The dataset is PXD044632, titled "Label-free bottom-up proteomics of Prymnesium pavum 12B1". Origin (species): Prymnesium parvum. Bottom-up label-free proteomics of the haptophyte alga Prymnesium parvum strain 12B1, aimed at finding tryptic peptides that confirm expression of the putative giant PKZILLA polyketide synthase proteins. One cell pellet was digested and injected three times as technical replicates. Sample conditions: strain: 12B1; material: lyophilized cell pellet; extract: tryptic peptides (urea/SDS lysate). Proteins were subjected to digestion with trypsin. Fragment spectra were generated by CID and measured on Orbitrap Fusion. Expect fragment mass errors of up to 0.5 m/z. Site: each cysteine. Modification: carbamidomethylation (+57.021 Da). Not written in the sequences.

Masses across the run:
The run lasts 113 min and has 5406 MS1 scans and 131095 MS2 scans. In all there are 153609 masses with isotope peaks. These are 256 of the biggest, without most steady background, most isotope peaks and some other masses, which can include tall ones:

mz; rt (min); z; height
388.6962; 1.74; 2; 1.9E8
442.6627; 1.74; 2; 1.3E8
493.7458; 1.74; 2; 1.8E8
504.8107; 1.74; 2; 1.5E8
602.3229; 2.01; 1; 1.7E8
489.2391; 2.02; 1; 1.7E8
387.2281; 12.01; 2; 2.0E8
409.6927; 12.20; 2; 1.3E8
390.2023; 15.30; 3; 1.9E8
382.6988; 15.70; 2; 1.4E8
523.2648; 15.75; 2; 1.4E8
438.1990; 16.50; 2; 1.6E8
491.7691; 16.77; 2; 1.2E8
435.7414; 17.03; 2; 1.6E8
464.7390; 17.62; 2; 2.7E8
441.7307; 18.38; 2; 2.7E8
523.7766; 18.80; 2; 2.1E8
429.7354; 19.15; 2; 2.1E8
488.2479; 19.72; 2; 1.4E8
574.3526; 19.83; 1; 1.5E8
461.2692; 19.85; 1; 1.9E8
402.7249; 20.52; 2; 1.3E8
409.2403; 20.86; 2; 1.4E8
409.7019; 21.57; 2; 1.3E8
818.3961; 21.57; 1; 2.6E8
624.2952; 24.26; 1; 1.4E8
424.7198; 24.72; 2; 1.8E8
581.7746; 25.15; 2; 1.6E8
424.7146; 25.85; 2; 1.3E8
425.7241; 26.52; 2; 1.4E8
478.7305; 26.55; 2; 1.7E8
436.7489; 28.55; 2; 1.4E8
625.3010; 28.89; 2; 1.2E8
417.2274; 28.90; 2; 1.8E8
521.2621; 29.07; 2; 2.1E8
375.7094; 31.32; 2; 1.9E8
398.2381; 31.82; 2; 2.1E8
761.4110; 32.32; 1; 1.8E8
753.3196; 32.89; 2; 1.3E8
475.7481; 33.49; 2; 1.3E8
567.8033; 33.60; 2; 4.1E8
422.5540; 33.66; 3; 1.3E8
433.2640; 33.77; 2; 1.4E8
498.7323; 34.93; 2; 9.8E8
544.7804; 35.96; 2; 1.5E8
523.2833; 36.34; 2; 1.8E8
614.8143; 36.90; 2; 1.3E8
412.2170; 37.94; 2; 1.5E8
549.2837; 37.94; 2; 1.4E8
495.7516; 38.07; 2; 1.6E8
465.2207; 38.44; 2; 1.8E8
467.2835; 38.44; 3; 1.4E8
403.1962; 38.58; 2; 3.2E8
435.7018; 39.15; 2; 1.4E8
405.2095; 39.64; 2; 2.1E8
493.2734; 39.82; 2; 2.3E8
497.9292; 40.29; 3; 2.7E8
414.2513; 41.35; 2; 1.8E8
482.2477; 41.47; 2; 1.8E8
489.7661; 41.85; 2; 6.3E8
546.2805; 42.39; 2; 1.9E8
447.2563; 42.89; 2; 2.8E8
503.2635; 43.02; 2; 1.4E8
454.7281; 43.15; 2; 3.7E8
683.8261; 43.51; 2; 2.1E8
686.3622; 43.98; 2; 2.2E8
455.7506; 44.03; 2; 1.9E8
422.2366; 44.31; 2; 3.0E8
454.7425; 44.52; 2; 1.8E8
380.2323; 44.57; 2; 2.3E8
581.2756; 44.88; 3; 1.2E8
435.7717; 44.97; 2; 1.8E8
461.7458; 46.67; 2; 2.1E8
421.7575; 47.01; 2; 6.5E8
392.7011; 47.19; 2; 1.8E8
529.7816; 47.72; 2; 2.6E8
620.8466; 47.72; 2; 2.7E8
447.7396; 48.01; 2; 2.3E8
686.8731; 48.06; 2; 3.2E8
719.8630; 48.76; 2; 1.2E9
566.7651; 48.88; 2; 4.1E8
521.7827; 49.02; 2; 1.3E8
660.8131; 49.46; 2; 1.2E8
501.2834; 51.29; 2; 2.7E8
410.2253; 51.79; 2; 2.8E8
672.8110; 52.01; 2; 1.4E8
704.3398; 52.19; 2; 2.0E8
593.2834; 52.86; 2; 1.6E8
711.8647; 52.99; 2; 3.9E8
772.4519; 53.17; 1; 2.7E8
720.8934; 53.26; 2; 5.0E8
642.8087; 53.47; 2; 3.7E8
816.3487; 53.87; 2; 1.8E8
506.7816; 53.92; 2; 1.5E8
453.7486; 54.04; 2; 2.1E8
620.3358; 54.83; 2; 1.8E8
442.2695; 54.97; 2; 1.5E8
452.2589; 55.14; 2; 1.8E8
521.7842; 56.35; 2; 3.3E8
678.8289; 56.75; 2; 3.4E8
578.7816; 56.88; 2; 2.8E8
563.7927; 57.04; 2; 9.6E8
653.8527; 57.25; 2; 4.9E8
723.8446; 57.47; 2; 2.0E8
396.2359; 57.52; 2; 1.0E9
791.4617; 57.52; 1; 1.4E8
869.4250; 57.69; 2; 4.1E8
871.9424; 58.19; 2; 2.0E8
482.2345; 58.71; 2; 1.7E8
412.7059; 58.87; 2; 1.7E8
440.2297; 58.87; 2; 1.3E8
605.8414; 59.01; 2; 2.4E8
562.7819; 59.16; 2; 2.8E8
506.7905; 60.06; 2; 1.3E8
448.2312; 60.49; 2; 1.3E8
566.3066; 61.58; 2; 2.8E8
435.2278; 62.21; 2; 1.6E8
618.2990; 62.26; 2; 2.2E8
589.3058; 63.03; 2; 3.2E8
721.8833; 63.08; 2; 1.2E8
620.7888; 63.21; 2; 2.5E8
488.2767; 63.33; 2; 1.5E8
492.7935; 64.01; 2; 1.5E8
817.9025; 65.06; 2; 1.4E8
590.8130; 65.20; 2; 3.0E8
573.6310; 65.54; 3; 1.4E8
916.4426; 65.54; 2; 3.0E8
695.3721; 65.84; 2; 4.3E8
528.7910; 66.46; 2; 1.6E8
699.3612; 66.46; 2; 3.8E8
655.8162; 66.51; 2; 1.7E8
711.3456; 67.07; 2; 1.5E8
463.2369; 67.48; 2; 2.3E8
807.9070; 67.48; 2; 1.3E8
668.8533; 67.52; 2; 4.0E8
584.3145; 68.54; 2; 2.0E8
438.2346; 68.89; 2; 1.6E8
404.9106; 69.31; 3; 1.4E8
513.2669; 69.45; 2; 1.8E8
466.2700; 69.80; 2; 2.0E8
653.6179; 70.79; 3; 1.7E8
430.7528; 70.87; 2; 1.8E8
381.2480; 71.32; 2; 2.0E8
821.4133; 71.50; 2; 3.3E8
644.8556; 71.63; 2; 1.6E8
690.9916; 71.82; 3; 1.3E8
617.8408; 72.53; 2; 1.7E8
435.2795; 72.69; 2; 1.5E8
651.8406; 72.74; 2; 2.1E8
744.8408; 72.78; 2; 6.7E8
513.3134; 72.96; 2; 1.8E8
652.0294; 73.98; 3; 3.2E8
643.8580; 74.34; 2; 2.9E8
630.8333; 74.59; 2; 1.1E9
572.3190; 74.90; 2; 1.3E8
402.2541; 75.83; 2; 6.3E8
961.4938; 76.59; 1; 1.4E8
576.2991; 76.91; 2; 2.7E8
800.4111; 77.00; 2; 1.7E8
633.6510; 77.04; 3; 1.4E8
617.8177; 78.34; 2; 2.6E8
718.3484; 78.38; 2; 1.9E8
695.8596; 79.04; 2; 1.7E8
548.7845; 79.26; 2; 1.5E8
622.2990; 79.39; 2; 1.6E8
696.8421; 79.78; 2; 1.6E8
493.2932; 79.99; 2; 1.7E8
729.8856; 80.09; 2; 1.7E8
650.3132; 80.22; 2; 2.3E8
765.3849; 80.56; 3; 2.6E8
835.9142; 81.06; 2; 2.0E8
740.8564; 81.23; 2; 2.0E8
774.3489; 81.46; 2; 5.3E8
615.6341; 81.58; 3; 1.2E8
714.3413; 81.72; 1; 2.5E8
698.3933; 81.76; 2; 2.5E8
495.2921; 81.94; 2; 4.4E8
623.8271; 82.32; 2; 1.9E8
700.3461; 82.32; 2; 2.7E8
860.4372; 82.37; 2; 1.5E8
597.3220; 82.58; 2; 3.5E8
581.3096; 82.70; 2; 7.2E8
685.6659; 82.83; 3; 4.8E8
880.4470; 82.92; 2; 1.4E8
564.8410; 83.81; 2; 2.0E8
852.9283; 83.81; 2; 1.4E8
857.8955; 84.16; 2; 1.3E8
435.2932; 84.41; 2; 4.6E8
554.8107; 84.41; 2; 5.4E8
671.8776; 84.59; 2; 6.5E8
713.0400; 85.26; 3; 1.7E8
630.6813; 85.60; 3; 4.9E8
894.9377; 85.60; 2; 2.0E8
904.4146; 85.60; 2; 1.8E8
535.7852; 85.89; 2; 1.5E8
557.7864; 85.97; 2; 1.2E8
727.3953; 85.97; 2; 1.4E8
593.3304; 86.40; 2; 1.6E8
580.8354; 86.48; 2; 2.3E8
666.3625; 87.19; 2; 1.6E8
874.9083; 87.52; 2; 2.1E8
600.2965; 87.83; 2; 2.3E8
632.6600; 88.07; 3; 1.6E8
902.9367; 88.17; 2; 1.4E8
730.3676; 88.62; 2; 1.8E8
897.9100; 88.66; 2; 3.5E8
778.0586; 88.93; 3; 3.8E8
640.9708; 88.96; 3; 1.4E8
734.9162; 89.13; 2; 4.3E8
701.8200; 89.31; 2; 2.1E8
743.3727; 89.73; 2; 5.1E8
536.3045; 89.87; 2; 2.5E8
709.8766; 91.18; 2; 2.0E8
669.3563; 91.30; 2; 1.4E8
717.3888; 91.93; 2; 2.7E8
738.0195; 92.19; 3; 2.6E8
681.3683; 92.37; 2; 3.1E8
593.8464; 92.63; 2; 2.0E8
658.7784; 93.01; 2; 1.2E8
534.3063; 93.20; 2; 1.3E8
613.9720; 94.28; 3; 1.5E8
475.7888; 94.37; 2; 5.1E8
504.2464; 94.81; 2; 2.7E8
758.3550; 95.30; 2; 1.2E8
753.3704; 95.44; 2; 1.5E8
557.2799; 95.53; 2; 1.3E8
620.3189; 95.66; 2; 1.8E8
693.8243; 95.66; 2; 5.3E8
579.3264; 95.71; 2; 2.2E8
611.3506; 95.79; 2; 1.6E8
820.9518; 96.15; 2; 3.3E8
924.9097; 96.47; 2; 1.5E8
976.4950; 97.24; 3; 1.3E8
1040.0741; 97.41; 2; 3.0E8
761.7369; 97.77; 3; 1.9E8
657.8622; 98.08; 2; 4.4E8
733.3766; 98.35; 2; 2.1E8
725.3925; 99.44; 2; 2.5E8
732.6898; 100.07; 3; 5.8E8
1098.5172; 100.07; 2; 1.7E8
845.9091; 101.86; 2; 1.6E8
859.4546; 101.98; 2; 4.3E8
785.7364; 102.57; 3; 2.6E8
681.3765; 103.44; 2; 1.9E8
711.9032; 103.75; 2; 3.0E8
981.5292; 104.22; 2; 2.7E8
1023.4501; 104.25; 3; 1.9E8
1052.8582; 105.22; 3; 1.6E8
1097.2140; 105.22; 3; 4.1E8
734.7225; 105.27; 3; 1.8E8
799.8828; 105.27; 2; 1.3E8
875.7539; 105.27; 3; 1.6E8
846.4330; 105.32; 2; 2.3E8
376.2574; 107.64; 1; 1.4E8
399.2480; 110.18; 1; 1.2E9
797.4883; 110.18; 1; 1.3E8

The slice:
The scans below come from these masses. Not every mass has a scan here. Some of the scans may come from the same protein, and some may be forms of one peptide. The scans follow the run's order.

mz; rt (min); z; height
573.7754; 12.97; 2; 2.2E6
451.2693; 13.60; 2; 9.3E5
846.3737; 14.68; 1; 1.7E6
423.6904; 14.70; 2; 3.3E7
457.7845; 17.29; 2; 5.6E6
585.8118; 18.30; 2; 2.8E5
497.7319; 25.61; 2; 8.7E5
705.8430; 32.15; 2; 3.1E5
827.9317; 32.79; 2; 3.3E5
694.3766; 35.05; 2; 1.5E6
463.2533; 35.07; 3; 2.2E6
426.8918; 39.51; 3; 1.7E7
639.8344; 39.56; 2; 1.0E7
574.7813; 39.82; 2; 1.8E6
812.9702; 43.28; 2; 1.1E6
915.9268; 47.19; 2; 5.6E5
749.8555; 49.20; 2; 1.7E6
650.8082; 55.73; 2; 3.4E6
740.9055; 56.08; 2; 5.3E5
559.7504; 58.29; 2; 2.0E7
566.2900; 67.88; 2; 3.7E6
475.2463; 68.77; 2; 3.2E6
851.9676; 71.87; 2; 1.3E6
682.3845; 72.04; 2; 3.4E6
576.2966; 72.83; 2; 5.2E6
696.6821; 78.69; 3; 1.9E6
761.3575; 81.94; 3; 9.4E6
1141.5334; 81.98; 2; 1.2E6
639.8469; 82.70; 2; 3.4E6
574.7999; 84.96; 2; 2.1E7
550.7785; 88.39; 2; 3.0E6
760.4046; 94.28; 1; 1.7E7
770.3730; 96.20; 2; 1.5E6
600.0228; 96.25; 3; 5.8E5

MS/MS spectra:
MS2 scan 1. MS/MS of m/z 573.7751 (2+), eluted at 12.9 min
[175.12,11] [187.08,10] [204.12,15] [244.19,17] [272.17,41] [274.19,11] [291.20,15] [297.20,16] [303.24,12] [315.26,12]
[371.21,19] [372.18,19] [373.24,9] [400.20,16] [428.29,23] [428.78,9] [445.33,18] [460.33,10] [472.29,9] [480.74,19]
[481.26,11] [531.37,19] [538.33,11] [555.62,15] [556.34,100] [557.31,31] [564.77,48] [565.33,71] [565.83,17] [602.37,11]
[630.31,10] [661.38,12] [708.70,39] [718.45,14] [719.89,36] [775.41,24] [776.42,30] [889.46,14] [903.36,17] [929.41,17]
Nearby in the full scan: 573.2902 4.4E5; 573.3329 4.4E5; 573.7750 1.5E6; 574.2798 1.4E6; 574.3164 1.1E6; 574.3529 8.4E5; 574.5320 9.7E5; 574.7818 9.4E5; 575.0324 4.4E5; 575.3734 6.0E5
Suggested sequence: GEANGGSNSVVR (prob. 99%)
Protein: PDZ domain-containing protein (AB1Y20_016036, A0AB34K2R7)
Assignments:
175.12: y1+
187.08: b2+
274.19: y2+
372.18: b4+
445.33: y9++
460.33: y4+
480.74: y10++
556.34: y5-H2O+ or b7-NH3+
564.77: precursor-H2O++
661.38: y6+
718.45: y7+
775.41: y8+
889.46: y9+

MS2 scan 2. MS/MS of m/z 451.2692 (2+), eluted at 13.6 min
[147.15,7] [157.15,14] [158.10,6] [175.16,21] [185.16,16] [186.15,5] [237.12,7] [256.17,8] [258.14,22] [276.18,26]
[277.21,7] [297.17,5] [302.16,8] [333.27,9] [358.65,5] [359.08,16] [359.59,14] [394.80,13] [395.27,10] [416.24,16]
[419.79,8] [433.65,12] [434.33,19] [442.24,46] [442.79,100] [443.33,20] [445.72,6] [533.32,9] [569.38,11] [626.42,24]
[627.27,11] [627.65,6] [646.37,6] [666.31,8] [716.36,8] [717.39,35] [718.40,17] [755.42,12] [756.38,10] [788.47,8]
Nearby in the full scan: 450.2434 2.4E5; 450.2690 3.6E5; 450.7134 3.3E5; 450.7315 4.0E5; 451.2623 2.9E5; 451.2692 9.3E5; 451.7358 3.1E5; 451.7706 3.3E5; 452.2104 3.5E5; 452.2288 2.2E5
Suggested sequence: IAALKEEK (prob. 99%)
Protein: EF-hand domain-containing protein (AB1Y20_003369, A0AB34JBD5)
Assignments:
147.15: y1+
157.15: a2+
185.16: b2+
256.17: b3+
258.14: y2-H2O+ or y4-H2O++
276.18: y2+
394.80: y7++
442.24: precursor-H2O++
533.32: y4+
626.42: b6+
627.27: b6+ 13C
646.37: y5+
717.39: y6+
718.40: y6+ 13C
755.42: b7+
788.47: y7+

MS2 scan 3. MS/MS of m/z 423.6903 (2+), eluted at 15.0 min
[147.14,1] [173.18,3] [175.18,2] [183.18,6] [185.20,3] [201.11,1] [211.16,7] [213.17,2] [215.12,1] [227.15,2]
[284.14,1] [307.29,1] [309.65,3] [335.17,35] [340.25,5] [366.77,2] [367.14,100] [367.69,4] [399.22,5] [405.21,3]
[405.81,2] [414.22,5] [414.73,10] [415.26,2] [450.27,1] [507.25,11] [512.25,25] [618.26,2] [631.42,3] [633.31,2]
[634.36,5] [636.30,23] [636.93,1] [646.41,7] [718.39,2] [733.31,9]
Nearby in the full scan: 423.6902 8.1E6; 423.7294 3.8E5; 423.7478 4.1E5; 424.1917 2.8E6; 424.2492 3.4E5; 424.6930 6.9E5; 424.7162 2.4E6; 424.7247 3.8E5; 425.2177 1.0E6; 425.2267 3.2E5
Suggested sequence: LPEGDCR (prob. 99%)
Protein: ADF-H domain-containing protein (AB1Y20_012498, A0AB34ILJ6)
Assignments:
175.18: y1+
183.18: a2+
211.16: b2+
309.65: y5-H2O++
335.17: y2+
340.25: b3+
367.14: y6++
414.73: precursor-H2O++
507.25: y4+
512.25: b5+
636.30: y5+
733.31: y6+

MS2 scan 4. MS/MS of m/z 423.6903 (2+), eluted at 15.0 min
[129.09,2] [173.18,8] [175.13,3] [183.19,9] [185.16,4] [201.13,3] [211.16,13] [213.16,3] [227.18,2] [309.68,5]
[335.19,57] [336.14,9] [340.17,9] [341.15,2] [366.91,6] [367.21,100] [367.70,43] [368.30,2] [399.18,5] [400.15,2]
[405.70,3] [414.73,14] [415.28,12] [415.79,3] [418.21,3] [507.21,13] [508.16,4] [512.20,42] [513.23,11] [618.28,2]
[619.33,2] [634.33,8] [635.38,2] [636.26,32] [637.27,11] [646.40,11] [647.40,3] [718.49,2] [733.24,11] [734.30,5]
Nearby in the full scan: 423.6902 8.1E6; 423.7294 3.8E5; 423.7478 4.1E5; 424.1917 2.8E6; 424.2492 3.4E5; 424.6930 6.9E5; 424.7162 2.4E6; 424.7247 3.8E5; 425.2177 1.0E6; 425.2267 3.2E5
Same precursor as scan 3 and at about the same time. Shared peaks include scan 3's b3+, b5+, y1+, y2+, y4+, y5+, y6+ and y6++.
Suggested sequence: LPEGDCR (prob. 98%)
Protein: ADF-H domain-containing protein (AB1Y20_012498, A0AB34ILJ6)
Assignments:
175.13: y1+
183.19: a2+
211.16: b2+
309.68: y5-H2O++
335.19: y2+
340.17: b3+
367.21: y6++
414.73: precursor-H2O++
507.21: y4+
508.16: y4+ 13C
512.20: b5+
513.23: b5+ 13C
618.28: y5-H2O+
636.26: y5+
637.27: y5+ 13C
733.24: y6+
734.30: y6+ 13C

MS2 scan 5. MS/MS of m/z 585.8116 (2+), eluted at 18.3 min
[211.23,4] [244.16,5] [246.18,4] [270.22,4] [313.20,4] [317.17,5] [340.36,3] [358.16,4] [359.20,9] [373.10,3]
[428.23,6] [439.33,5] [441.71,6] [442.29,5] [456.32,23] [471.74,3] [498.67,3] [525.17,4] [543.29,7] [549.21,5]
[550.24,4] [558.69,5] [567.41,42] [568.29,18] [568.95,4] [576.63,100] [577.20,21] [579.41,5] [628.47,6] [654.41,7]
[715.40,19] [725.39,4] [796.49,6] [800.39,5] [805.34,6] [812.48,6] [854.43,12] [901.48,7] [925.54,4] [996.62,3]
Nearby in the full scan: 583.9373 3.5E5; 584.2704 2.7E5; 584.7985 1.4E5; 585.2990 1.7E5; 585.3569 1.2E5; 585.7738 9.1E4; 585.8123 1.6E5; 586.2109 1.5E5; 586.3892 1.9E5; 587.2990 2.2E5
Suggested sequence: LRADTAPEAAR (prob. 99%)
Protein: PH domain-containing protein (AB1Y20_004597, A0AB34IWN7)
Assignments:
246.18: y2+
270.22: b2+
313.20: a3+
317.17: y3+
439.33: b4-NH3+
456.32: b4+
543.29: y5+
576.63: precursor-H2O++
628.47: b6+
715.40: y7+
725.39: b7+
812.48: y8-H2O+
854.43: b8+
901.48: y9+
925.54: b9+
996.62: b10+

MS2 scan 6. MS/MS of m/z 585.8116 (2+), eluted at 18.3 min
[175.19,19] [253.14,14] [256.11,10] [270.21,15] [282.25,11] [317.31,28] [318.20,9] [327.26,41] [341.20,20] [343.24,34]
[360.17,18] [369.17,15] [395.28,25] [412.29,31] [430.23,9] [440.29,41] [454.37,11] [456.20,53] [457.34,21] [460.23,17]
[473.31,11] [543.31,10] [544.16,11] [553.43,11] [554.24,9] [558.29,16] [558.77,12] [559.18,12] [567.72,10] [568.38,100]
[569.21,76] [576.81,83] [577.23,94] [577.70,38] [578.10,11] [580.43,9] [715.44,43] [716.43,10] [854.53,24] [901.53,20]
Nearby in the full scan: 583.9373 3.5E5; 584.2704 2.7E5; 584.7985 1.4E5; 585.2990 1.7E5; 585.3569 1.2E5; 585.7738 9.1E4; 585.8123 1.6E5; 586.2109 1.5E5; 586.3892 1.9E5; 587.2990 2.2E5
The same precursor as scan 5 and at about the same time. Shared peaks include that scan's b2+, b4+, b8+, y3+, y5+, y7+ and y9+.
Suggested sequence: LRADTAPEAAR (prob. 99%)
Protein: PH domain-containing protein (AB1Y20_004597, A0AB34IWN7)
Assignments:
175.19: y1+
253.14: b2-NH3+
270.21: b2+
317.31: y3+
341.20: b3+
456.20: b4+
457.34: b4+ 13C
543.31: y5+
577.23: precursor-H2O++
715.44: y7+
716.43: y7+ 13C
854.53: b8+
901.53: y9+

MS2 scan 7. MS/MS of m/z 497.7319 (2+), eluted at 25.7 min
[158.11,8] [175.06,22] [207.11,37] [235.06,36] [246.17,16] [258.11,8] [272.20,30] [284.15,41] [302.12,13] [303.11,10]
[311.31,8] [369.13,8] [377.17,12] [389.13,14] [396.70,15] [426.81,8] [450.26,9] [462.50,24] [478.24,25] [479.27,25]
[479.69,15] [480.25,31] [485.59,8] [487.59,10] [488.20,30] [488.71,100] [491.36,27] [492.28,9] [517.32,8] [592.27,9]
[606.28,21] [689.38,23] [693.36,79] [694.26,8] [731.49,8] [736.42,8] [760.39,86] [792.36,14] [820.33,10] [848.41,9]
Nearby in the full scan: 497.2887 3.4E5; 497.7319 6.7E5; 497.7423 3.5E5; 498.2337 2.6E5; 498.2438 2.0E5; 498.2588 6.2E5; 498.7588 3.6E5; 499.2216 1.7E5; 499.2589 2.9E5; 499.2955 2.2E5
Suggested sequence: DSVSQTMAR (prob. 99%)
Protein: PH domain-containing protein (AB1Y20_004597, A0AB34IWN7)
Assignments:
158.11: y1-NH3+
175.06: y1+ or a2+
246.17: y2+
284.15: b3-H2O+
302.12: b3+
377.17: y3+
389.13: b4+
396.70: y7++
478.24: y4+
488.71: precursor-H2O++
517.32: b5+
606.28: y5+
693.36: y6+
694.26: y6+ 13C
792.36: y7+
820.33: b8+

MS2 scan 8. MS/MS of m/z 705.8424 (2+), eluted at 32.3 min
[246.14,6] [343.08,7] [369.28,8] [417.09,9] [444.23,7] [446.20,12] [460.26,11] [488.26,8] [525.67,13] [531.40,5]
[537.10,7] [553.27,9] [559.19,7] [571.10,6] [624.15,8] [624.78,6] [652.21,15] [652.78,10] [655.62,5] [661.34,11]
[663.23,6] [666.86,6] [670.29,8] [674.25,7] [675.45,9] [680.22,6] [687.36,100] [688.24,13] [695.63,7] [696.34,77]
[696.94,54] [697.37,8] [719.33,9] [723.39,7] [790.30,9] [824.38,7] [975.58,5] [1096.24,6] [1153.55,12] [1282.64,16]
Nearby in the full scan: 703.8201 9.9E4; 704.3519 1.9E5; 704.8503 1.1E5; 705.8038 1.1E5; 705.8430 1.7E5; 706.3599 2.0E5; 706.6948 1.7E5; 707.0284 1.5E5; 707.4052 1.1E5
Suggested sequence: KESELTAYNAER (prob. 90%)
Protein: PDZ domain-containing protein (AB1Y20_016036, A0AB34K2R7)
Assignments:
446.20: a4+
460.26: y8-H2O++
559.19: a5+
652.21: y5+
670.29: b6-H2O+
696.34: precursor-H2O++
723.39: y6+
824.38: y7+
1153.55: y10+
1282.64: y11+

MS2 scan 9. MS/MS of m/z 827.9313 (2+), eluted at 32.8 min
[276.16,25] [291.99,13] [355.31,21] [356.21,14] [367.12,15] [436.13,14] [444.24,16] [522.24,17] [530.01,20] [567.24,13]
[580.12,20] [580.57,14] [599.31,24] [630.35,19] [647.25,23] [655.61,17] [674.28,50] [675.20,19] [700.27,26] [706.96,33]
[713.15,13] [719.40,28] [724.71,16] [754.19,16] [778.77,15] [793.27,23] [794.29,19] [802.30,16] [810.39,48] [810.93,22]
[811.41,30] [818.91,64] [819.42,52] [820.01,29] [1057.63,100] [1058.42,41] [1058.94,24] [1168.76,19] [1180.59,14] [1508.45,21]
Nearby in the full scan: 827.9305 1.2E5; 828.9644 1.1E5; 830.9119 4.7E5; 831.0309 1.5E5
Suggested sequence: EILNQPSAKPATEEK (prob. 99%)
Protein: EF-hand domain-containing protein (AB1Y20_003369, A0AB34JBD5)
Assignments:
276.16: y2+
580.12: b5-H2O+
674.28: y6+
675.20: y6+ 13C
706.96: y13++
802.30: y7+
818.91: precursor-H2O++
1057.63: y10+

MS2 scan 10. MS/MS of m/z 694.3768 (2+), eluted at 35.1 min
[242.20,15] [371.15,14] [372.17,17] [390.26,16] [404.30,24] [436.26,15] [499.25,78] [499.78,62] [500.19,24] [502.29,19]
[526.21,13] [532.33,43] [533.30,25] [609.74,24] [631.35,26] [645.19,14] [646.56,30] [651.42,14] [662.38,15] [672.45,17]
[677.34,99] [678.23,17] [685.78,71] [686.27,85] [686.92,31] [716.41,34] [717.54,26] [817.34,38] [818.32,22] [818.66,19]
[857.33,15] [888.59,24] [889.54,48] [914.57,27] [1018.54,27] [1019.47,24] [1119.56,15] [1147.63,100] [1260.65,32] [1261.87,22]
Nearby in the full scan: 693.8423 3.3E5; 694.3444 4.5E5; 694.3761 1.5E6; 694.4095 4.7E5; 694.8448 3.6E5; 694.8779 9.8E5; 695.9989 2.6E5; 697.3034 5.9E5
Suggested sequence: KLEEATALQQTR (prob. 99%)
Protein: PDZ domain-containing protein (AB1Y20_016036, A0AB34K2R7)
Assignments:
242.20: b2+
371.15: b3+
372.17: b7++
404.30: y3+
532.33: y4+
645.19: y5+
672.45: b6+
685.78: precursor-H2O++
686.27: precursor-NH3++
716.41: y6+
817.34: y7+
818.32: y7+ 13C
888.59: y8+

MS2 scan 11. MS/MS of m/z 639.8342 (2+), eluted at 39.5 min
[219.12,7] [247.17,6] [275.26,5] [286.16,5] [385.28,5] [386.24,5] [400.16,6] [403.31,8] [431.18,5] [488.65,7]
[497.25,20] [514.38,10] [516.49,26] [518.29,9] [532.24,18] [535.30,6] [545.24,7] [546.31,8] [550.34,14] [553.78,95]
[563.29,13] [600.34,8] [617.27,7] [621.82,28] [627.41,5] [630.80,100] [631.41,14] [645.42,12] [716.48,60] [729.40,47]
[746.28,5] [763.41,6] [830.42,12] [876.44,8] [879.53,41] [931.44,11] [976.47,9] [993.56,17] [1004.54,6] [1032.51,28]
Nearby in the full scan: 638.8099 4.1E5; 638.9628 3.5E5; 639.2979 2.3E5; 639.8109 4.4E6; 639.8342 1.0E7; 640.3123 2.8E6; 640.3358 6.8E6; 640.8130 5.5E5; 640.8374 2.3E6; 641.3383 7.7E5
Suggested sequence: GDLNYAEIQKK (prob. 99%)
Protein: ADF-H domain-containing protein (AB1Y20_012498, A0AB34ILJ6)
Assignments:
275.26: y2+
286.16: b3+
385.28: y3-H2O+
386.24: y3-NH3+
400.16: b4+
403.31: y3+
497.25: y8++
516.49: y4+
535.30: a5+
545.24: b5-H2O+
546.31: b5-NH3+
553.78: y9++
563.29: b5+
617.27: b6-NH3+
627.41: y5-H2O+
630.80: precursor-H2O++
645.42: y5+
716.48: y6+
746.28: b7-NH3+
763.41: b7+
876.44: b8+
879.53: y7+
976.47: a9+ or y8-NH3+
993.56: y8+
1004.54: b9+

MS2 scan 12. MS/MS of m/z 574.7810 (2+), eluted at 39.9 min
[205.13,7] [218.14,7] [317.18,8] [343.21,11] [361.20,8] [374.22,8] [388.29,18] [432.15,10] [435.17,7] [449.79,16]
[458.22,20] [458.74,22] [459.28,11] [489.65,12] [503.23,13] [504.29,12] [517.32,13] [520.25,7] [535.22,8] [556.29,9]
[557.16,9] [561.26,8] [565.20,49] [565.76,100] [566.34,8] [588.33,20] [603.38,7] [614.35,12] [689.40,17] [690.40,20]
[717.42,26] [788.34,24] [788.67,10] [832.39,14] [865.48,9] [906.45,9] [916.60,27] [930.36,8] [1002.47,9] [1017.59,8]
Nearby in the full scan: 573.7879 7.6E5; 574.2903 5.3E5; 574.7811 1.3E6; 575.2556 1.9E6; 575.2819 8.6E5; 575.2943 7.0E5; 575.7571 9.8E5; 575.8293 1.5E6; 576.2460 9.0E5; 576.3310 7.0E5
Suggested sequence: MTQAEAEAAVK (prob. 99%)
Protein: PDZ domain-containing protein (AB1Y20_016036, A0AB34K2R7)
Assignments:
205.13: a2+
317.18: y3+
343.21: b3-H2O+
361.20: b3+
388.29: y4+
432.15: b4+
449.79: y9-H2O++
458.74: y9++
517.32: y5+
561.26: b5+
565.76: precursor-H2O++
588.33: y6+
614.35: b6-H2O+
717.42: y7+
788.34: y8+
832.39: b8+
916.60: y9+
1002.47: b10+
1017.59: y10+

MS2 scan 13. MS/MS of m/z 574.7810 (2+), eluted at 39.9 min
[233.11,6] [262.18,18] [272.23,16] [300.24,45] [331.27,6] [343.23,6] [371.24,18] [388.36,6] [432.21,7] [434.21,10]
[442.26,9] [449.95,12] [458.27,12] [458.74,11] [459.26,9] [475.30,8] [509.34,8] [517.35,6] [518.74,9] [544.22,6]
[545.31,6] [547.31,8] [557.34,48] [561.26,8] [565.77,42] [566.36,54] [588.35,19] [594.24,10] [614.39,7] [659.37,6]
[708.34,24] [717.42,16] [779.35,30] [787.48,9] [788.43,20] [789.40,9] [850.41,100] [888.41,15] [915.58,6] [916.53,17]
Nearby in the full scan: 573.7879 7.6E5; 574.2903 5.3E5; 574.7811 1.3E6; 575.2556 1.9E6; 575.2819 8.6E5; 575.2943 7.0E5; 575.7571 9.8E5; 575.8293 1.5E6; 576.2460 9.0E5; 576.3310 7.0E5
Same precursor as scan 12 and at about the same time. Shared peaks include that scan's b5+, y4+, y5+, y6+, y7+, y8+, y9+ and y9++.
Suggested sequence: MTQAEAEAAVK (prob. 99%)
Protein: PDZ domain-containing protein (AB1Y20_016036, A0AB34K2R7)
Assignments:
233.11: b2+
300.24: y3-NH3+
343.23: b3-H2O+
371.24: y4-NH3+
388.36: y4+
432.21: b4+
449.95: y9-H2O++
458.74: y9++
509.34: y10++
517.35: y5+
544.22: b5-NH3+
561.26: b5+
565.77: precursor-H2O++
588.35: y6+
614.39: b6-H2O+
717.42: y7+
788.43: y8+
789.40: y8+ 13C
916.53: y9+

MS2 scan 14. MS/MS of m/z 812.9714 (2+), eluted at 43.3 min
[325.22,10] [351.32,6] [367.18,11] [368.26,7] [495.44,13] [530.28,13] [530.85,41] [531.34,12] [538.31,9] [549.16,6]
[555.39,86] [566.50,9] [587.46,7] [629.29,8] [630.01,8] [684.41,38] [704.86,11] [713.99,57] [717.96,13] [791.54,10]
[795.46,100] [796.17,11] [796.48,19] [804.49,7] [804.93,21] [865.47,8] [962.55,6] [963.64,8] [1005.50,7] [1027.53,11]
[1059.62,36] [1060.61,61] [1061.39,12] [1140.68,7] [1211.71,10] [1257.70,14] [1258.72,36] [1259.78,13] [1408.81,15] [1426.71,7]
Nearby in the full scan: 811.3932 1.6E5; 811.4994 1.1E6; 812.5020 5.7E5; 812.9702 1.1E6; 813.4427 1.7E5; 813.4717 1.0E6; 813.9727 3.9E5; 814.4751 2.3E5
Suggested sequence: no confident match

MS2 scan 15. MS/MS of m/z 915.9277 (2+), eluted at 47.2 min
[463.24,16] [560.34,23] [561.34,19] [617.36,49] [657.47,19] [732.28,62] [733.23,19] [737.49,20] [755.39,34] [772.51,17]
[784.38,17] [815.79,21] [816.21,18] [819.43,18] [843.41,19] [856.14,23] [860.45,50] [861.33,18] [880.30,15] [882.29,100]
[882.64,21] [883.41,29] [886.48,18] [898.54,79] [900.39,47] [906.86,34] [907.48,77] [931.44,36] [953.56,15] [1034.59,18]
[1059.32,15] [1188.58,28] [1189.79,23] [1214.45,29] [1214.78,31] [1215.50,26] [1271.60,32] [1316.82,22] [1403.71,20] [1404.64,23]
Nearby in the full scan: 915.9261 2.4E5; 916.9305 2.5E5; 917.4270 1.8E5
Suggested sequence: SLNLSQEQAQDGPGSGSR (prob. 99%)
Protein: Retinoblastoma-associated protein A-box domain-containing protein (AB1Y20_019996, A0AB34JTV3)
Assignments:
463.24: y5+
560.34: y6+
617.36: y7+
732.28: y8+
733.23: y8+ 13C
755.39: b7-NH3+
772.51: b7+
816.21: y16++
843.41: y9-NH3+
860.45: y9+
861.33: y9+ 13C
900.39: b8+
906.86: precursor-H2O++
931.44: y10+
953.56: b9-H2O+
1188.58: y12+
1214.78: b11+
1271.60: b12+
1403.71: y14+

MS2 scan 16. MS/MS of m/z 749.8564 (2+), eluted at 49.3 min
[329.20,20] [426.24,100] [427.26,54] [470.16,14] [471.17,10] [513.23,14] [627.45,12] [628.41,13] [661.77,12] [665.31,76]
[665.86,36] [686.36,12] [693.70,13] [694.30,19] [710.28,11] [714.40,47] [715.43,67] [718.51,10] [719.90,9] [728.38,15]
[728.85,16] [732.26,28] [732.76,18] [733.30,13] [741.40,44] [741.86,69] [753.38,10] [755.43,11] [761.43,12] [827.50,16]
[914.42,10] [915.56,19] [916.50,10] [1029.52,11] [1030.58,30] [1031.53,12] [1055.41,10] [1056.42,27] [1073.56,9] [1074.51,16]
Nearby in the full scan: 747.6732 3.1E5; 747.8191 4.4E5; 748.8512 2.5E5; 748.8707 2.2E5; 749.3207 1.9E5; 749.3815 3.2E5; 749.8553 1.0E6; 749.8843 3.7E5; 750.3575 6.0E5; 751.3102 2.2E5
Suggested sequence: IGPSDDSISGGSPPGR (prob. 99%)
Protein: PDZ domain-containing protein (AB1Y20_016036, A0AB34K2R7)
Assignments:
329.20: y3+
426.24: y4+
470.16: b5+
513.23: y5+
627.45: y7+
665.31: y14++
714.40: y8+
827.50: y9+
914.42: y10+
1029.52: y11+
1055.41: b12-H2O+
1073.56: b12+

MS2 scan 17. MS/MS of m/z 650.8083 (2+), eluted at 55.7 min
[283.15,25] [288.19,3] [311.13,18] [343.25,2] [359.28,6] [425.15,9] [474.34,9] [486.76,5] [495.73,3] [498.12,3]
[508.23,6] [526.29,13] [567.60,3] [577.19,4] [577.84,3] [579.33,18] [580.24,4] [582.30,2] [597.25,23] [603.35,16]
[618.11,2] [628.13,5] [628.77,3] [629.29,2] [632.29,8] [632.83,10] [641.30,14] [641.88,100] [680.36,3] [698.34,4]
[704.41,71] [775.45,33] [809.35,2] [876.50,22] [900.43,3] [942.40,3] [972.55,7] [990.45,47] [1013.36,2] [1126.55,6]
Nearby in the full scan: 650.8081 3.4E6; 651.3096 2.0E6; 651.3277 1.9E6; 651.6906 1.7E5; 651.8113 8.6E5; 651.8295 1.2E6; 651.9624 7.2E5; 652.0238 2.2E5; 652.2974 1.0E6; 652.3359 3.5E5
Suggested sequence: FYNTATEDAIR (prob. 99%)
Protein: EF-hand domain-containing protein (AB1Y20_003369, A0AB34JBD5)
Assignments:
283.15: a2+
288.19: y2+
311.13: b2+
359.28: y3+
425.15: b3+
474.34: y4+
486.76: y9-H2O++
495.73: y9++
508.23: b4-H2O+
526.29: b4+
579.33: b5-H2O+
597.25: b5+
603.35: y5+
641.88: precursor-H2O++
680.36: b6-H2O+
698.34: b6+
704.41: y6+
775.45: y7+
809.35: b7-H2O+
876.50: y8+
942.40: b8+
972.55: y9-H2O+
990.45: y9+
1013.36: b9+
1126.55: b10+

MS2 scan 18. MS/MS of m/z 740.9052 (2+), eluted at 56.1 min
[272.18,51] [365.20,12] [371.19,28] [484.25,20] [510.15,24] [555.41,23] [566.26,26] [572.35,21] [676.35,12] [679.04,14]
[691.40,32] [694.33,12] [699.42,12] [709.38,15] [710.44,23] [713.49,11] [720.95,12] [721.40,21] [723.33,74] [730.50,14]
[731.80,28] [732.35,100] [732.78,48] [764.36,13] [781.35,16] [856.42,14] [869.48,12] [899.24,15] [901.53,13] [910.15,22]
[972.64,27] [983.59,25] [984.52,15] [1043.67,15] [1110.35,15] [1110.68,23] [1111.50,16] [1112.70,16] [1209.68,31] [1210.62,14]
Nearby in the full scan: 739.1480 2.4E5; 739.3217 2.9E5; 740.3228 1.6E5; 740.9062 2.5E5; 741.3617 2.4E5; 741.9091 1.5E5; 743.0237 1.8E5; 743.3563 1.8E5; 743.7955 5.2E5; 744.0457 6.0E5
Suggested sequence: VPTAETQQAALVPR (prob. 99%)
Protein: Bile salt export pump (AB1Y20_014058, A0AB34II86)
Assignments:
272.18: y2+
371.19: y3+
484.25: y4+
555.41: y5+
691.40: y13++
699.42: a7+
709.38: b7-H2O+
710.44: b7-NH3+
732.35: precursor-H2O++
732.78: precursor-NH3++
983.59: y9+
984.52: y9+ 13C
1110.68: b11+
1111.50: b11+ 13C
1209.68: b12+
1210.62: b12+ 13C

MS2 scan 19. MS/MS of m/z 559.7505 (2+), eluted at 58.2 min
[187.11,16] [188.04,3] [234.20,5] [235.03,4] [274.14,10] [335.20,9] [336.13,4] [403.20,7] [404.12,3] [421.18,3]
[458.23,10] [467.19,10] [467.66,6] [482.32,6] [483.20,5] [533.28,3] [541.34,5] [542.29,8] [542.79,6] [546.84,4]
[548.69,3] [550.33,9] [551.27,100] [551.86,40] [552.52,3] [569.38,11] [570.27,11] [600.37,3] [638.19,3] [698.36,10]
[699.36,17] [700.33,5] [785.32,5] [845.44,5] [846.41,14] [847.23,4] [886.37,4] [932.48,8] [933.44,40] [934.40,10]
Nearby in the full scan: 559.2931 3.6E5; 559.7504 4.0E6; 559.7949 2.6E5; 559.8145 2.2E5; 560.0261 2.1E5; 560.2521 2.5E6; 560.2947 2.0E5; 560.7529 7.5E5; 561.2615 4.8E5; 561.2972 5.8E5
Suggested sequence: GESFESFTSK (prob. 99%)
Protein: ADF-H domain-containing protein (AB1Y20_012498, A0AB34ILJ6)
Assignments:
187.11: b2+
234.20: y2+
274.14: b3+
335.20: y3+
403.20: b4-H2O+
421.18: b4+
467.19: y8++
482.32: y4+
550.33: b5+
569.38: y5+
698.36: y6+
845.44: y7+
932.48: y8+

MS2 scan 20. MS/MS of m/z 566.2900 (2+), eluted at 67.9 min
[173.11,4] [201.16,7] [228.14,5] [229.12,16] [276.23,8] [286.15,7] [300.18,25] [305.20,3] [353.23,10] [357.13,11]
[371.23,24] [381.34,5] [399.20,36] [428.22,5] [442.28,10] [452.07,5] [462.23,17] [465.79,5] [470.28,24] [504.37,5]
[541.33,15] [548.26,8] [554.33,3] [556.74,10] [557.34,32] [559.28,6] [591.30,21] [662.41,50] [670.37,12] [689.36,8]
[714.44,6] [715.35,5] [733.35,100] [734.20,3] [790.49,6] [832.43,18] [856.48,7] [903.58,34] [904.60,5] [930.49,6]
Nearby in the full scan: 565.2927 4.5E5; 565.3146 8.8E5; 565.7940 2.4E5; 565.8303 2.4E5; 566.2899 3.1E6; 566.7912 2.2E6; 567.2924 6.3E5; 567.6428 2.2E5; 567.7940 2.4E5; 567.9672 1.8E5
Suggested sequence: IDAVAAEWTR (prob. 99%)
Protein: Heme oxygenase (AB1Y20_020810, A0AB34JZ87)
Assignments:
201.16: a2+
229.12: b2+
276.23: y2+
300.18: b3+
371.23: a4+
381.34: b4-H2O+
399.20: b4+
442.28: a5+
462.23: y3+
470.28: b5+
541.33: b6+
557.34: precursor-H2O++
591.30: y4+
662.41: y5+
670.37: b7+
733.35: y6+
734.20: y6+ 13C
832.43: y7+
856.48: b8+
903.58: y8+
904.60: y8+ 13C

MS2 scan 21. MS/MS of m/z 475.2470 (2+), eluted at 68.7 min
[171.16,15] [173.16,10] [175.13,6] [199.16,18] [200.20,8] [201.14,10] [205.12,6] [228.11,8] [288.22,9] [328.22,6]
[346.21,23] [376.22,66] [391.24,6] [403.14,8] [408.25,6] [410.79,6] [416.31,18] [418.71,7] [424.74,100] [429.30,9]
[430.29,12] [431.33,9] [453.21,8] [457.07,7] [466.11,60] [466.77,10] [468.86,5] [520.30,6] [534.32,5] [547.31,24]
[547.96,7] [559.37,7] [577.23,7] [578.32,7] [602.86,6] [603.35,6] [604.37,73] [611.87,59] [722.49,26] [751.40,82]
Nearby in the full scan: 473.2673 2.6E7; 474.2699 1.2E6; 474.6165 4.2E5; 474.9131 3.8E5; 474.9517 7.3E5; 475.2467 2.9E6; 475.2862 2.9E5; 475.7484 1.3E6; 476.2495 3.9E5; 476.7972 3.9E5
Suggested sequence: TPFGMQLR (prob. 99%)
Protein: PDZ domain-containing protein (AB1Y20_016036, A0AB34K2R7)
Assignments:
171.16: a2+
175.13: y1+
199.16: b2+
288.22: y2+
328.22: b3-H2O+
346.21: b3+
376.22: y6++
403.14: b4+
416.31: y3+
424.74: y7++
466.11: precursor-H2O++
534.32: b5+
547.31: y4+
604.37: y5+
751.40: y6+

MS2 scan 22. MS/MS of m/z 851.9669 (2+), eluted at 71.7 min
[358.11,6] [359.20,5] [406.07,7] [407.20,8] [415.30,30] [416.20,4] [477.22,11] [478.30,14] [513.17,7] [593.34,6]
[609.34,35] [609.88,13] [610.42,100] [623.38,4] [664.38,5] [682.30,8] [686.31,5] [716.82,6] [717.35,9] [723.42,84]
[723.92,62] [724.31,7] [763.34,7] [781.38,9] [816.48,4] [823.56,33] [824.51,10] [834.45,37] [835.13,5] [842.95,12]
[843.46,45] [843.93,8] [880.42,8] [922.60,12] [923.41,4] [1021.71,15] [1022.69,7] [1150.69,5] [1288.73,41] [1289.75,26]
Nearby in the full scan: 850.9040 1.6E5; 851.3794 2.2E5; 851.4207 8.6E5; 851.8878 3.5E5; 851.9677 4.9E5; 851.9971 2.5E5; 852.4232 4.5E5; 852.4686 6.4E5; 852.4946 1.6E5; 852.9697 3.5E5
Suggested sequence: EGAPPTEVVPAAVVAPAK (prob. 90%)
Protein: PDZ domain-containing protein (AB1Y20_016036, A0AB34K2R7)
Assignments:
664.38: b7-H2O+
682.30: b7+
723.42: y15++
763.34: b8-H2O+
781.38: b8+
823.56: y9+
824.51: y9+ 13C
843.46: precursor-H2O++
880.42: b9+
922.60: y10+
923.41: y10+ 13C
1021.71: y11+
1022.69: y11+ 13C
1150.69: y12+

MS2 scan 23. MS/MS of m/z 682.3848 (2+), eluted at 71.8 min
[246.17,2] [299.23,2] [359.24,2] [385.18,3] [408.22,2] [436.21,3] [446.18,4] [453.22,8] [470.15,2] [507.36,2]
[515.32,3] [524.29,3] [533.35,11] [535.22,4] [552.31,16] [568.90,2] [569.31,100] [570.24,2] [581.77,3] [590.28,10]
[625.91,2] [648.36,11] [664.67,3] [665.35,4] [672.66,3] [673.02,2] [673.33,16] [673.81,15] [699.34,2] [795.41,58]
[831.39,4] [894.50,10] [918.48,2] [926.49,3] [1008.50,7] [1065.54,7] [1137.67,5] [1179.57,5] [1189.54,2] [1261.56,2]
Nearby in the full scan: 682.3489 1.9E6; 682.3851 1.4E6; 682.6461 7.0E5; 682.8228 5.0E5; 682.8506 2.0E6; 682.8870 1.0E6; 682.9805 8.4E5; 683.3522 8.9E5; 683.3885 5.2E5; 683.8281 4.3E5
Suggested sequence: LLPGGPGEVAGLQR (prob. 90%)
Protein: PDZ domain-containing protein (AB1Y20_016036, A0AB34K2R7)
Assignments:
507.36: a6+
535.22: b6+
569.31: y12++
673.33: precursor-H2O++
926.49: y9+
1137.67: y12+

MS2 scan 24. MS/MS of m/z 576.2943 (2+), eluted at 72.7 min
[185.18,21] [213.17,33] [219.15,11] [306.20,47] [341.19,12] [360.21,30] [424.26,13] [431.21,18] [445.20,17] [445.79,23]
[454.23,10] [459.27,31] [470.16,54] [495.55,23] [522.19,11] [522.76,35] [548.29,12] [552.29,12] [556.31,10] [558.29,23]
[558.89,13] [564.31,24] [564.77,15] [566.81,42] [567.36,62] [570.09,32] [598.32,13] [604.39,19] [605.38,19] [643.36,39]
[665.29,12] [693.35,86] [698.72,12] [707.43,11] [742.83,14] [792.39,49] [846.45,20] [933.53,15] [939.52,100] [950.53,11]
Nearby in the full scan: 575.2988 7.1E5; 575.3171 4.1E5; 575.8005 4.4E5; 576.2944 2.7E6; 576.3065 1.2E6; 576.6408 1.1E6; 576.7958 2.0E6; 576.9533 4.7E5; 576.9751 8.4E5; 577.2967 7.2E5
Suggested sequence: VLFVNGTDMR (prob. 99%)
Protein: PDZ domain-containing protein (AB1Y20_016036, A0AB34K2R7)
Assignments:
185.18: a2+
213.17: b2+
306.20: y2+
360.21: b3+
459.27: b4+
470.16: y8++
522.19: y4+
556.31: b5-NH3+
567.36: precursor-H2O++
693.35: y6+
792.39: y7+
846.45: b8+
939.52: y8+

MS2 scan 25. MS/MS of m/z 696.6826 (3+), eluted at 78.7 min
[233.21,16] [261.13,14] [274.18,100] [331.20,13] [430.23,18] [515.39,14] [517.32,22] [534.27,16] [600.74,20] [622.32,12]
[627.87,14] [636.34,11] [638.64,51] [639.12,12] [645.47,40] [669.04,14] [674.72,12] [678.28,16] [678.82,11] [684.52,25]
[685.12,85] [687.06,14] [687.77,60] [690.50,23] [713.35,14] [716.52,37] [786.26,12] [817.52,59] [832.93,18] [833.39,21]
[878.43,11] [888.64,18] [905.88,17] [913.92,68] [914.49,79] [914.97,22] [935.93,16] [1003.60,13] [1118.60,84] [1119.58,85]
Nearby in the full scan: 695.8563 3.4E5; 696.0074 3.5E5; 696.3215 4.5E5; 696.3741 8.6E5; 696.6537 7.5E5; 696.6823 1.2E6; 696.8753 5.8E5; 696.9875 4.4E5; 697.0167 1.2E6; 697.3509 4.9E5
Suggested sequence: QKEEGLDGLDDATAQSVLAK (prob. 99%)
Protein: GatB/YqeY domain-containing protein (AB1Y20_005472, A0AB34J4E0)
Assignments:
331.20: y3+
430.23: y4+
515.39: b4+
517.32: y5+
534.27: b10-H2O++
600.74: b11++
645.47: y6+
687.06: b13++
713.35: b14-H2O++
716.52: y7+
786.26: b15++
817.52: y8+
888.64: y9+
935.93: b18++
1003.60: y10+
1118.60: y11+

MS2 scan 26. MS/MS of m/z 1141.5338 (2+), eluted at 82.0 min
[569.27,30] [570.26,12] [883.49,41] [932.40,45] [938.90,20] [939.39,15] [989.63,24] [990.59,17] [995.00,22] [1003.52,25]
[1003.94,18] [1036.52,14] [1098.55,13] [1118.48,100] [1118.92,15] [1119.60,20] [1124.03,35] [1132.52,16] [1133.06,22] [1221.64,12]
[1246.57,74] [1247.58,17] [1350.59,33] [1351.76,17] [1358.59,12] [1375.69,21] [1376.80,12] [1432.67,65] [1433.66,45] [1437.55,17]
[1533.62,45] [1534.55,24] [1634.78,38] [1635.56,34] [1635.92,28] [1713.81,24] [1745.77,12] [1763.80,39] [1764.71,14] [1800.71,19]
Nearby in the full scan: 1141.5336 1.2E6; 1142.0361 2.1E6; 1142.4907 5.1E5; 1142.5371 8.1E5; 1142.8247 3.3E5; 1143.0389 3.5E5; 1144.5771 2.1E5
Against scan 19, this peptide measures about 1163.57 Da heavier. Recurring here: that scan's y5+ and y8+. Shifted by that mass: scan 19's b2+ to 1350.59 (b12+ here), b3+ to 1437.55 (b13+ here), b5+ to 1713.81 (b15+ here).
Suggested sequence: YIEIETTGEKGESFESFTSK (prob. 99%)
Protein: ADF-H domain-containing protein (AB1Y20_012498, A0AB34ILJ6)
Assignments:
569.27: y5+
570.26: y5+ 13C
932.40: y8+
938.90: y17++
1003.52: y18++
1036.52: b9+
1118.48: y10+
1132.52: precursor-H2O++
1221.64: b11+
1246.57: y11+
1247.58: y11+ 13C
1350.59: b12+
1351.76: b12+ 13C
1358.59: y12-NH3+
1375.69: y12+
1376.80: y12+ 13C
1432.67: y13+
1433.66: y13+ 13C
1437.55: b13+
1533.62: y14+
1534.55: y14+ 13C
1634.78: y15+
1713.81: b15+
1745.77: y16-H2O+
1763.80: y16+
1764.71: y16+ 13C
1800.71: b16+

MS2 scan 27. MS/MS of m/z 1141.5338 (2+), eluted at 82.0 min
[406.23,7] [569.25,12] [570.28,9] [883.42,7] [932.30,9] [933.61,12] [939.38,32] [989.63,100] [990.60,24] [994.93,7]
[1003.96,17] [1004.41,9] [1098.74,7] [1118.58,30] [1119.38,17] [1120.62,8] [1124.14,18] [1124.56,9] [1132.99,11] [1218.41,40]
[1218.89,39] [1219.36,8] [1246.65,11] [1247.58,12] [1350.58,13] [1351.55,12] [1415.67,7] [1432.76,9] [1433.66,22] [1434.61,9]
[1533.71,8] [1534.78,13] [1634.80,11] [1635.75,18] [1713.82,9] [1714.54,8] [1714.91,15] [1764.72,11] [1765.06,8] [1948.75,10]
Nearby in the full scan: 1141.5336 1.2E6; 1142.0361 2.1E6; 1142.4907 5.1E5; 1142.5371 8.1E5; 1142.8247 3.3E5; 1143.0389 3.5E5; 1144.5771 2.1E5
The same precursor as scan 26 and at about the same time. Recurring here: scan 26's y8+, y10+, y11+, y13+, y14+, y15+, y17++ and y18++.
Suggested sequence: YIEIETTGEKGESFESFTSK (prob. 90%)
Protein: ADF-H domain-containing protein (AB1Y20_012498, A0AB34ILJ6)
Assignments:
406.23: b3+
569.25: y5+
932.30: y8+
939.38: y17++
1003.96: y18++
1118.58: y10+
1119.38: y10+ 13C
1246.65: y11+
1350.58: b12+
1351.55: b12+ 13C
1415.67: y13-NH3+
1432.76: y13+
1533.71: y14+
1634.80: y15+
1713.82: b15+

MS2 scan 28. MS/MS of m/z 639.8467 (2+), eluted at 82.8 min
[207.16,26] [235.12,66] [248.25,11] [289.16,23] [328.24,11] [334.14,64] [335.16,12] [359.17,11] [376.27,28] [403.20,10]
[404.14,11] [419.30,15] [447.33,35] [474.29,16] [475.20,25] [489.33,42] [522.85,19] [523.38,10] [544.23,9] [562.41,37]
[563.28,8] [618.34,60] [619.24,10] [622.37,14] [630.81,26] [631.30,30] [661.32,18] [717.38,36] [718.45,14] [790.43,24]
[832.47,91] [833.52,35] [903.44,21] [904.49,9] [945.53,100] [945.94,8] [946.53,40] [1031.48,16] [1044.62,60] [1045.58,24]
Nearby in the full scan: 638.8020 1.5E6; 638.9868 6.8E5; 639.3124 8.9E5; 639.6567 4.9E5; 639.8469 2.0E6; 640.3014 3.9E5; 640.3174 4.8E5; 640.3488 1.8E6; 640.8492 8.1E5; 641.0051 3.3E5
Suggested sequence: YAVLDVEIQTK (prob. 99%)
Protein: ADF-H domain-containing protein (AB1Y20_012498, A0AB34ILJ6)
Assignments:
207.16: a2+
235.12: b2+
248.25: y2+
334.14: b3+
359.17: y3-NH3+ or y6++
376.27: y3+
419.30: a4+
447.33: b4+
489.33: y4+
522.85: y9++
544.23: b5-H2O+
562.41: b5+
563.28: b5+ 13C
618.34: y5+
619.24: y5+ 13C
630.81: precursor-H2O++
661.32: b6+
717.38: y6+
718.45: y6+ 13C
790.43: b7+
832.47: y7+
833.52: y7+ 13C
903.44: b8+
904.49: b8+ 13C
945.53: y8+
1031.48: b9+
1044.62: y9+
1045.58: y9+ 13C

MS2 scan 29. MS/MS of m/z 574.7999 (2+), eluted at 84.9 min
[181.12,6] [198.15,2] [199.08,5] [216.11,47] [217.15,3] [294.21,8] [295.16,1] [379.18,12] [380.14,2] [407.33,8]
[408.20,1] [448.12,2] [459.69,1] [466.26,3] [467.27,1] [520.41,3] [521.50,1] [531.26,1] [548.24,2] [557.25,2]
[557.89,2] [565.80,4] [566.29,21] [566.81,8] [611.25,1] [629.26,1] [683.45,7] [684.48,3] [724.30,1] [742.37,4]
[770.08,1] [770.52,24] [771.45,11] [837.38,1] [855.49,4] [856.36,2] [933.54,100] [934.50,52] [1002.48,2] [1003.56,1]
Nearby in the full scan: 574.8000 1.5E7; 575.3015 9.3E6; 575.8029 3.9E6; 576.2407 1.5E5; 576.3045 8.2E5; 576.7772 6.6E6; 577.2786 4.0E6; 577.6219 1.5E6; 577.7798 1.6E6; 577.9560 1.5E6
Suggested sequence: SQYSYIIFK (prob. 99%)
Protein: ADF-H domain-containing protein (AB1Y20_012498, A0AB34ILJ6)
Assignments:
198.15: b2-H2O+
199.08: b2-NH3+
216.11: b2+
294.21: y2+
379.18: b3+
380.14: b3+ 13C
407.33: y3+
408.20: y3+ 13C
466.26: b4+
520.41: y4+
521.50: y4+ 13C
565.80: precursor-H2O++
611.25: b5-H2O+
629.26: b5+
683.45: y5+
684.48: y5+ 13C
742.37: b6+
770.52: y6+
771.45: y6+ 13C
855.49: b7+
856.36: b7+ 13C
933.54: y7+
934.50: y7+ 13C
1002.48: b8+
1003.56: b8+ 13C

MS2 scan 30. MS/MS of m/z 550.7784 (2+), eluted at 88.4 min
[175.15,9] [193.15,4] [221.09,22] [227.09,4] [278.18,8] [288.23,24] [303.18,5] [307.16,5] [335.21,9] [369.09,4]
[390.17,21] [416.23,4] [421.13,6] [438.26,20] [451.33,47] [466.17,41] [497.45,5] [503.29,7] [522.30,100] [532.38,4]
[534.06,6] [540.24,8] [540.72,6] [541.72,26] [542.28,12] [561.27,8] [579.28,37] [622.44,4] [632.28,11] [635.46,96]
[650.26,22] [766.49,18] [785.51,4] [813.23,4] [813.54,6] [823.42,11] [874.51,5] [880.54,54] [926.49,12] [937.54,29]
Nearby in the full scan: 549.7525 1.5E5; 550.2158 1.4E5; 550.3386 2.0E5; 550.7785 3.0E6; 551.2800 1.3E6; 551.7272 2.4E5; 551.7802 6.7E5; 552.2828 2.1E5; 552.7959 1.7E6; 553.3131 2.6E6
Suggested sequence: YGGGMLAYLR (prob. 99%)
Protein: Heme oxygenase (AB1Y20_020810, A0AB34JZ87)
Assignments:
175.15: y1+
193.15: a2+
221.09: b2+
278.18: b3+
288.23: y2+
307.16: a4+
335.21: b4+
438.26: a5+
451.33: y3+
466.17: b5+
522.30: y4+
541.72: precursor-H2O++
561.27: b6-H2O+
579.28: b6+
632.28: b7-H2O+
635.46: y5+
650.26: b7+
766.49: y6+
813.54: b8+
823.42: y7+
880.54: y8+
926.49: b9+
937.54: y9+

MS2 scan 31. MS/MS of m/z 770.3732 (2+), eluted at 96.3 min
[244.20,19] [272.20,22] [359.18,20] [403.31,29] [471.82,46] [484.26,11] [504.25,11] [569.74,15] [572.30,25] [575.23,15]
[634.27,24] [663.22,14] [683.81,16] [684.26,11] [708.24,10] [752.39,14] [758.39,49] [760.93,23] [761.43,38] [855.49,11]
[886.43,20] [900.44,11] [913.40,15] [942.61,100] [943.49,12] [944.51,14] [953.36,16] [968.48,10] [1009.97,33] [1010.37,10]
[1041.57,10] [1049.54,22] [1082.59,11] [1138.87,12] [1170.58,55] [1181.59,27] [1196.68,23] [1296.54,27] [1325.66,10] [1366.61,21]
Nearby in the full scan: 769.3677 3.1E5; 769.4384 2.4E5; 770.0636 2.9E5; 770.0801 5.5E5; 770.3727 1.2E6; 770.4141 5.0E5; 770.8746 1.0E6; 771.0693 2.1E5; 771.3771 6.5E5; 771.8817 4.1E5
Suggested sequence: TLEFYQWGGVDPK (prob. 99%)
Protein: Heme oxygenase (AB1Y20_020810, A0AB34JZ87)
Assignments:
244.20: y2+
359.18: y3+
572.30: y6+
758.39: y7+
761.43: precursor-H2O++
886.43: y8+
968.48: b7+
1049.54: y9+
1082.59: b9+
1181.59: b10+
1196.68: y10+
1296.54: b11+
1325.66: y11+

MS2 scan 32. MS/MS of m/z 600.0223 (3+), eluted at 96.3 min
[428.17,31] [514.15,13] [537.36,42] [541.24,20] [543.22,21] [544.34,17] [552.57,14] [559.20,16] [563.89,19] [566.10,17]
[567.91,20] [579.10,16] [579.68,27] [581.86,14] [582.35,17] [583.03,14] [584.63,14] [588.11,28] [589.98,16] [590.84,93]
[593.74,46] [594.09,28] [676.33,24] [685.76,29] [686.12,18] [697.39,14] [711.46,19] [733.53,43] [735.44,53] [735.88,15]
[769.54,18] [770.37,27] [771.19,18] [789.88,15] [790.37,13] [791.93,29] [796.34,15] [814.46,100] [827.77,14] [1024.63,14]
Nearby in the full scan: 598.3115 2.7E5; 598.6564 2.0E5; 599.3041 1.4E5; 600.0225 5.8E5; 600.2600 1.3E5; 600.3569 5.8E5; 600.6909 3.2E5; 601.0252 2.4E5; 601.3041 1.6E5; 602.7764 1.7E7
Suggested sequence: VASAVLKPWLGPGVLYK (prob. 99%)
Protein: PH domain-containing protein (AB1Y20_004597, A0AB34IWN7)
Assignments:
428.17: b5+
541.24: b6+
594.09: precursor-H2O+++
676.33: y6+
685.76: y12++
733.53: y7+
735.44: y13++
814.46: y15++

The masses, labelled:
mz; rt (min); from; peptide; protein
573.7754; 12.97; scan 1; GEANGGSNSVVR; PDZ domain-containing protein (A0AB34K2R7)
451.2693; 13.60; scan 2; IAALKEEK; EF-hand domain-containing protein (A0AB34JBD5)
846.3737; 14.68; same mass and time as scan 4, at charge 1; LPEGDCR; ADF-H domain-containing protein (A0AB34ILJ6)
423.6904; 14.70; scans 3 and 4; LPEGDCR; ADF-H domain-containing protein (A0AB34ILJ6)
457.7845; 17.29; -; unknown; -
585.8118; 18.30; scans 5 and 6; LRADTAPEAAR; PH domain-containing protein (A0AB34IWN7)
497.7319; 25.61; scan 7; DSVSQTMAR; PH domain-containing protein (A0AB34IWN7)
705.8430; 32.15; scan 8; KESELTAYNAER; PDZ domain-containing protein (A0AB34K2R7)
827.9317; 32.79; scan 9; EILNQPSAKPATEEK; EF-hand domain-containing protein (A0AB34JBD5)
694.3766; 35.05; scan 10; KLEEATALQQTR; PDZ domain-containing protein (A0AB34K2R7)
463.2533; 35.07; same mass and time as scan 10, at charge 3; KLEEATALQQTR; PDZ domain-containing protein (A0AB34K2R7)
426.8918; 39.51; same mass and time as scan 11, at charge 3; GDLNYAEIQKK; ADF-H domain-containing protein (A0AB34ILJ6)
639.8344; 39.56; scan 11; GDLNYAEIQKK; ADF-H domain-containing protein (A0AB34ILJ6)
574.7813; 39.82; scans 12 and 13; MTQAEAEAAVK; PDZ domain-containing protein (A0AB34K2R7)
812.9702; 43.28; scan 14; unknown; -
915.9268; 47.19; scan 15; SLNLSQEQAQDGPGSGSR; Retinoblastoma-associated protein A-box domain-containing protein (A0AB34JTV3)
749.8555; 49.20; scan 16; IGPSDDSISGGSPPGR; PDZ domain-containing protein (A0AB34K2R7)
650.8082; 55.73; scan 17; FYNTATEDAIR; EF-hand domain-containing protein (A0AB34JBD5)
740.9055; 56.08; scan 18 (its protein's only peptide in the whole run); VPTAETQQAALVPR; Bile salt export pump (A0AB34II86) (rests on one peptide)
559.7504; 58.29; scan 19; GESFESFTSK; ADF-H domain-containing protein (A0AB34ILJ6)
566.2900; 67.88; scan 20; IDAVAAEWTR; Heme oxygenase (A0AB34JZ87)
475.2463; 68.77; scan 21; TPFGMQLR; PDZ domain-containing protein (A0AB34K2R7)
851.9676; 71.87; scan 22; EGAPPTEVVPAAVVAPAK; PDZ domain-containing protein (A0AB34K2R7)
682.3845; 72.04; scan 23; LLPGGPGEVAGLQR; PDZ domain-containing protein (A0AB34K2R7)
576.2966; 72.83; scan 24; VLFVNGTDMR; PDZ domain-containing protein (A0AB34K2R7)
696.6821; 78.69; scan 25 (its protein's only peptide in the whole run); QKEEGLDGLDDATAQSVLAK; GatB/YqeY domain-containing protein (A0AB34J4E0) (rests on one peptide)
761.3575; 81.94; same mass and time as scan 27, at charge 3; YIEIETTGEKGESFESFTSK; ADF-H domain-containing protein (A0AB34ILJ6)
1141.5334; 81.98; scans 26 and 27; YIEIETTGEKGESFESFTSK; ADF-H domain-containing protein (A0AB34ILJ6)
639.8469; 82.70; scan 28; YAVLDVEIQTK; ADF-H domain-containing protein (A0AB34ILJ6)
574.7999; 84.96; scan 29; SQYSYIIFK; ADF-H domain-containing protein (A0AB34ILJ6)
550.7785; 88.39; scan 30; YGGGMLAYLR; Heme oxygenase (A0AB34JZ87)
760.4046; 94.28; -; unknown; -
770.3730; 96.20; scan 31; TLEFYQWGGVDPK; Heme oxygenase (A0AB34JZ87)
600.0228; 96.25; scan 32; VASAVLKPWLGPGVLYK; PH domain-containing protein (A0AB34IWN7)

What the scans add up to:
- Scans 1, 8, 10, 12, 13, 16, 21, 22, 23 and 24: 9 peptides of PDZ domain-containing protein (AB1Y20_016036, A0AB34K2R7). These scans cover residues 38-51, 225-232, 262-271, 331-348, 520-530, 644-667, 681-696 and 728-739 of its 867 residues.
- Scans 2, 9 and 17: 3 peptides of EF-hand domain-containing protein (AB1Y20_003369, A0AB34JBD5). These scans cover residues 33-40 and 43-68 of its 246 residues.
- Scans 3, 4, 11, 19, 26, 27, 28 and 29: 6 peptides of ADF-H domain-containing protein (AB1Y20_012498, A0AB34ILJ6). These scans cover residues 35-43, 50-87 and 137-147 of its 151 residues.
- Scans 5, 6, 7 and 32: 3 peptides of PH domain-containing protein (AB1Y20_004597, A0AB34IWN7). These scans cover residues 70-78, 223-233 and 694-710 of its 717 residues.
- Scans 20, 30 and 31: 3 peptides of Heme oxygenase (AB1Y20_020810, A0AB34JZ87). These scans cover residues 201-213, 224-233 and 249-258 of its 262 residues.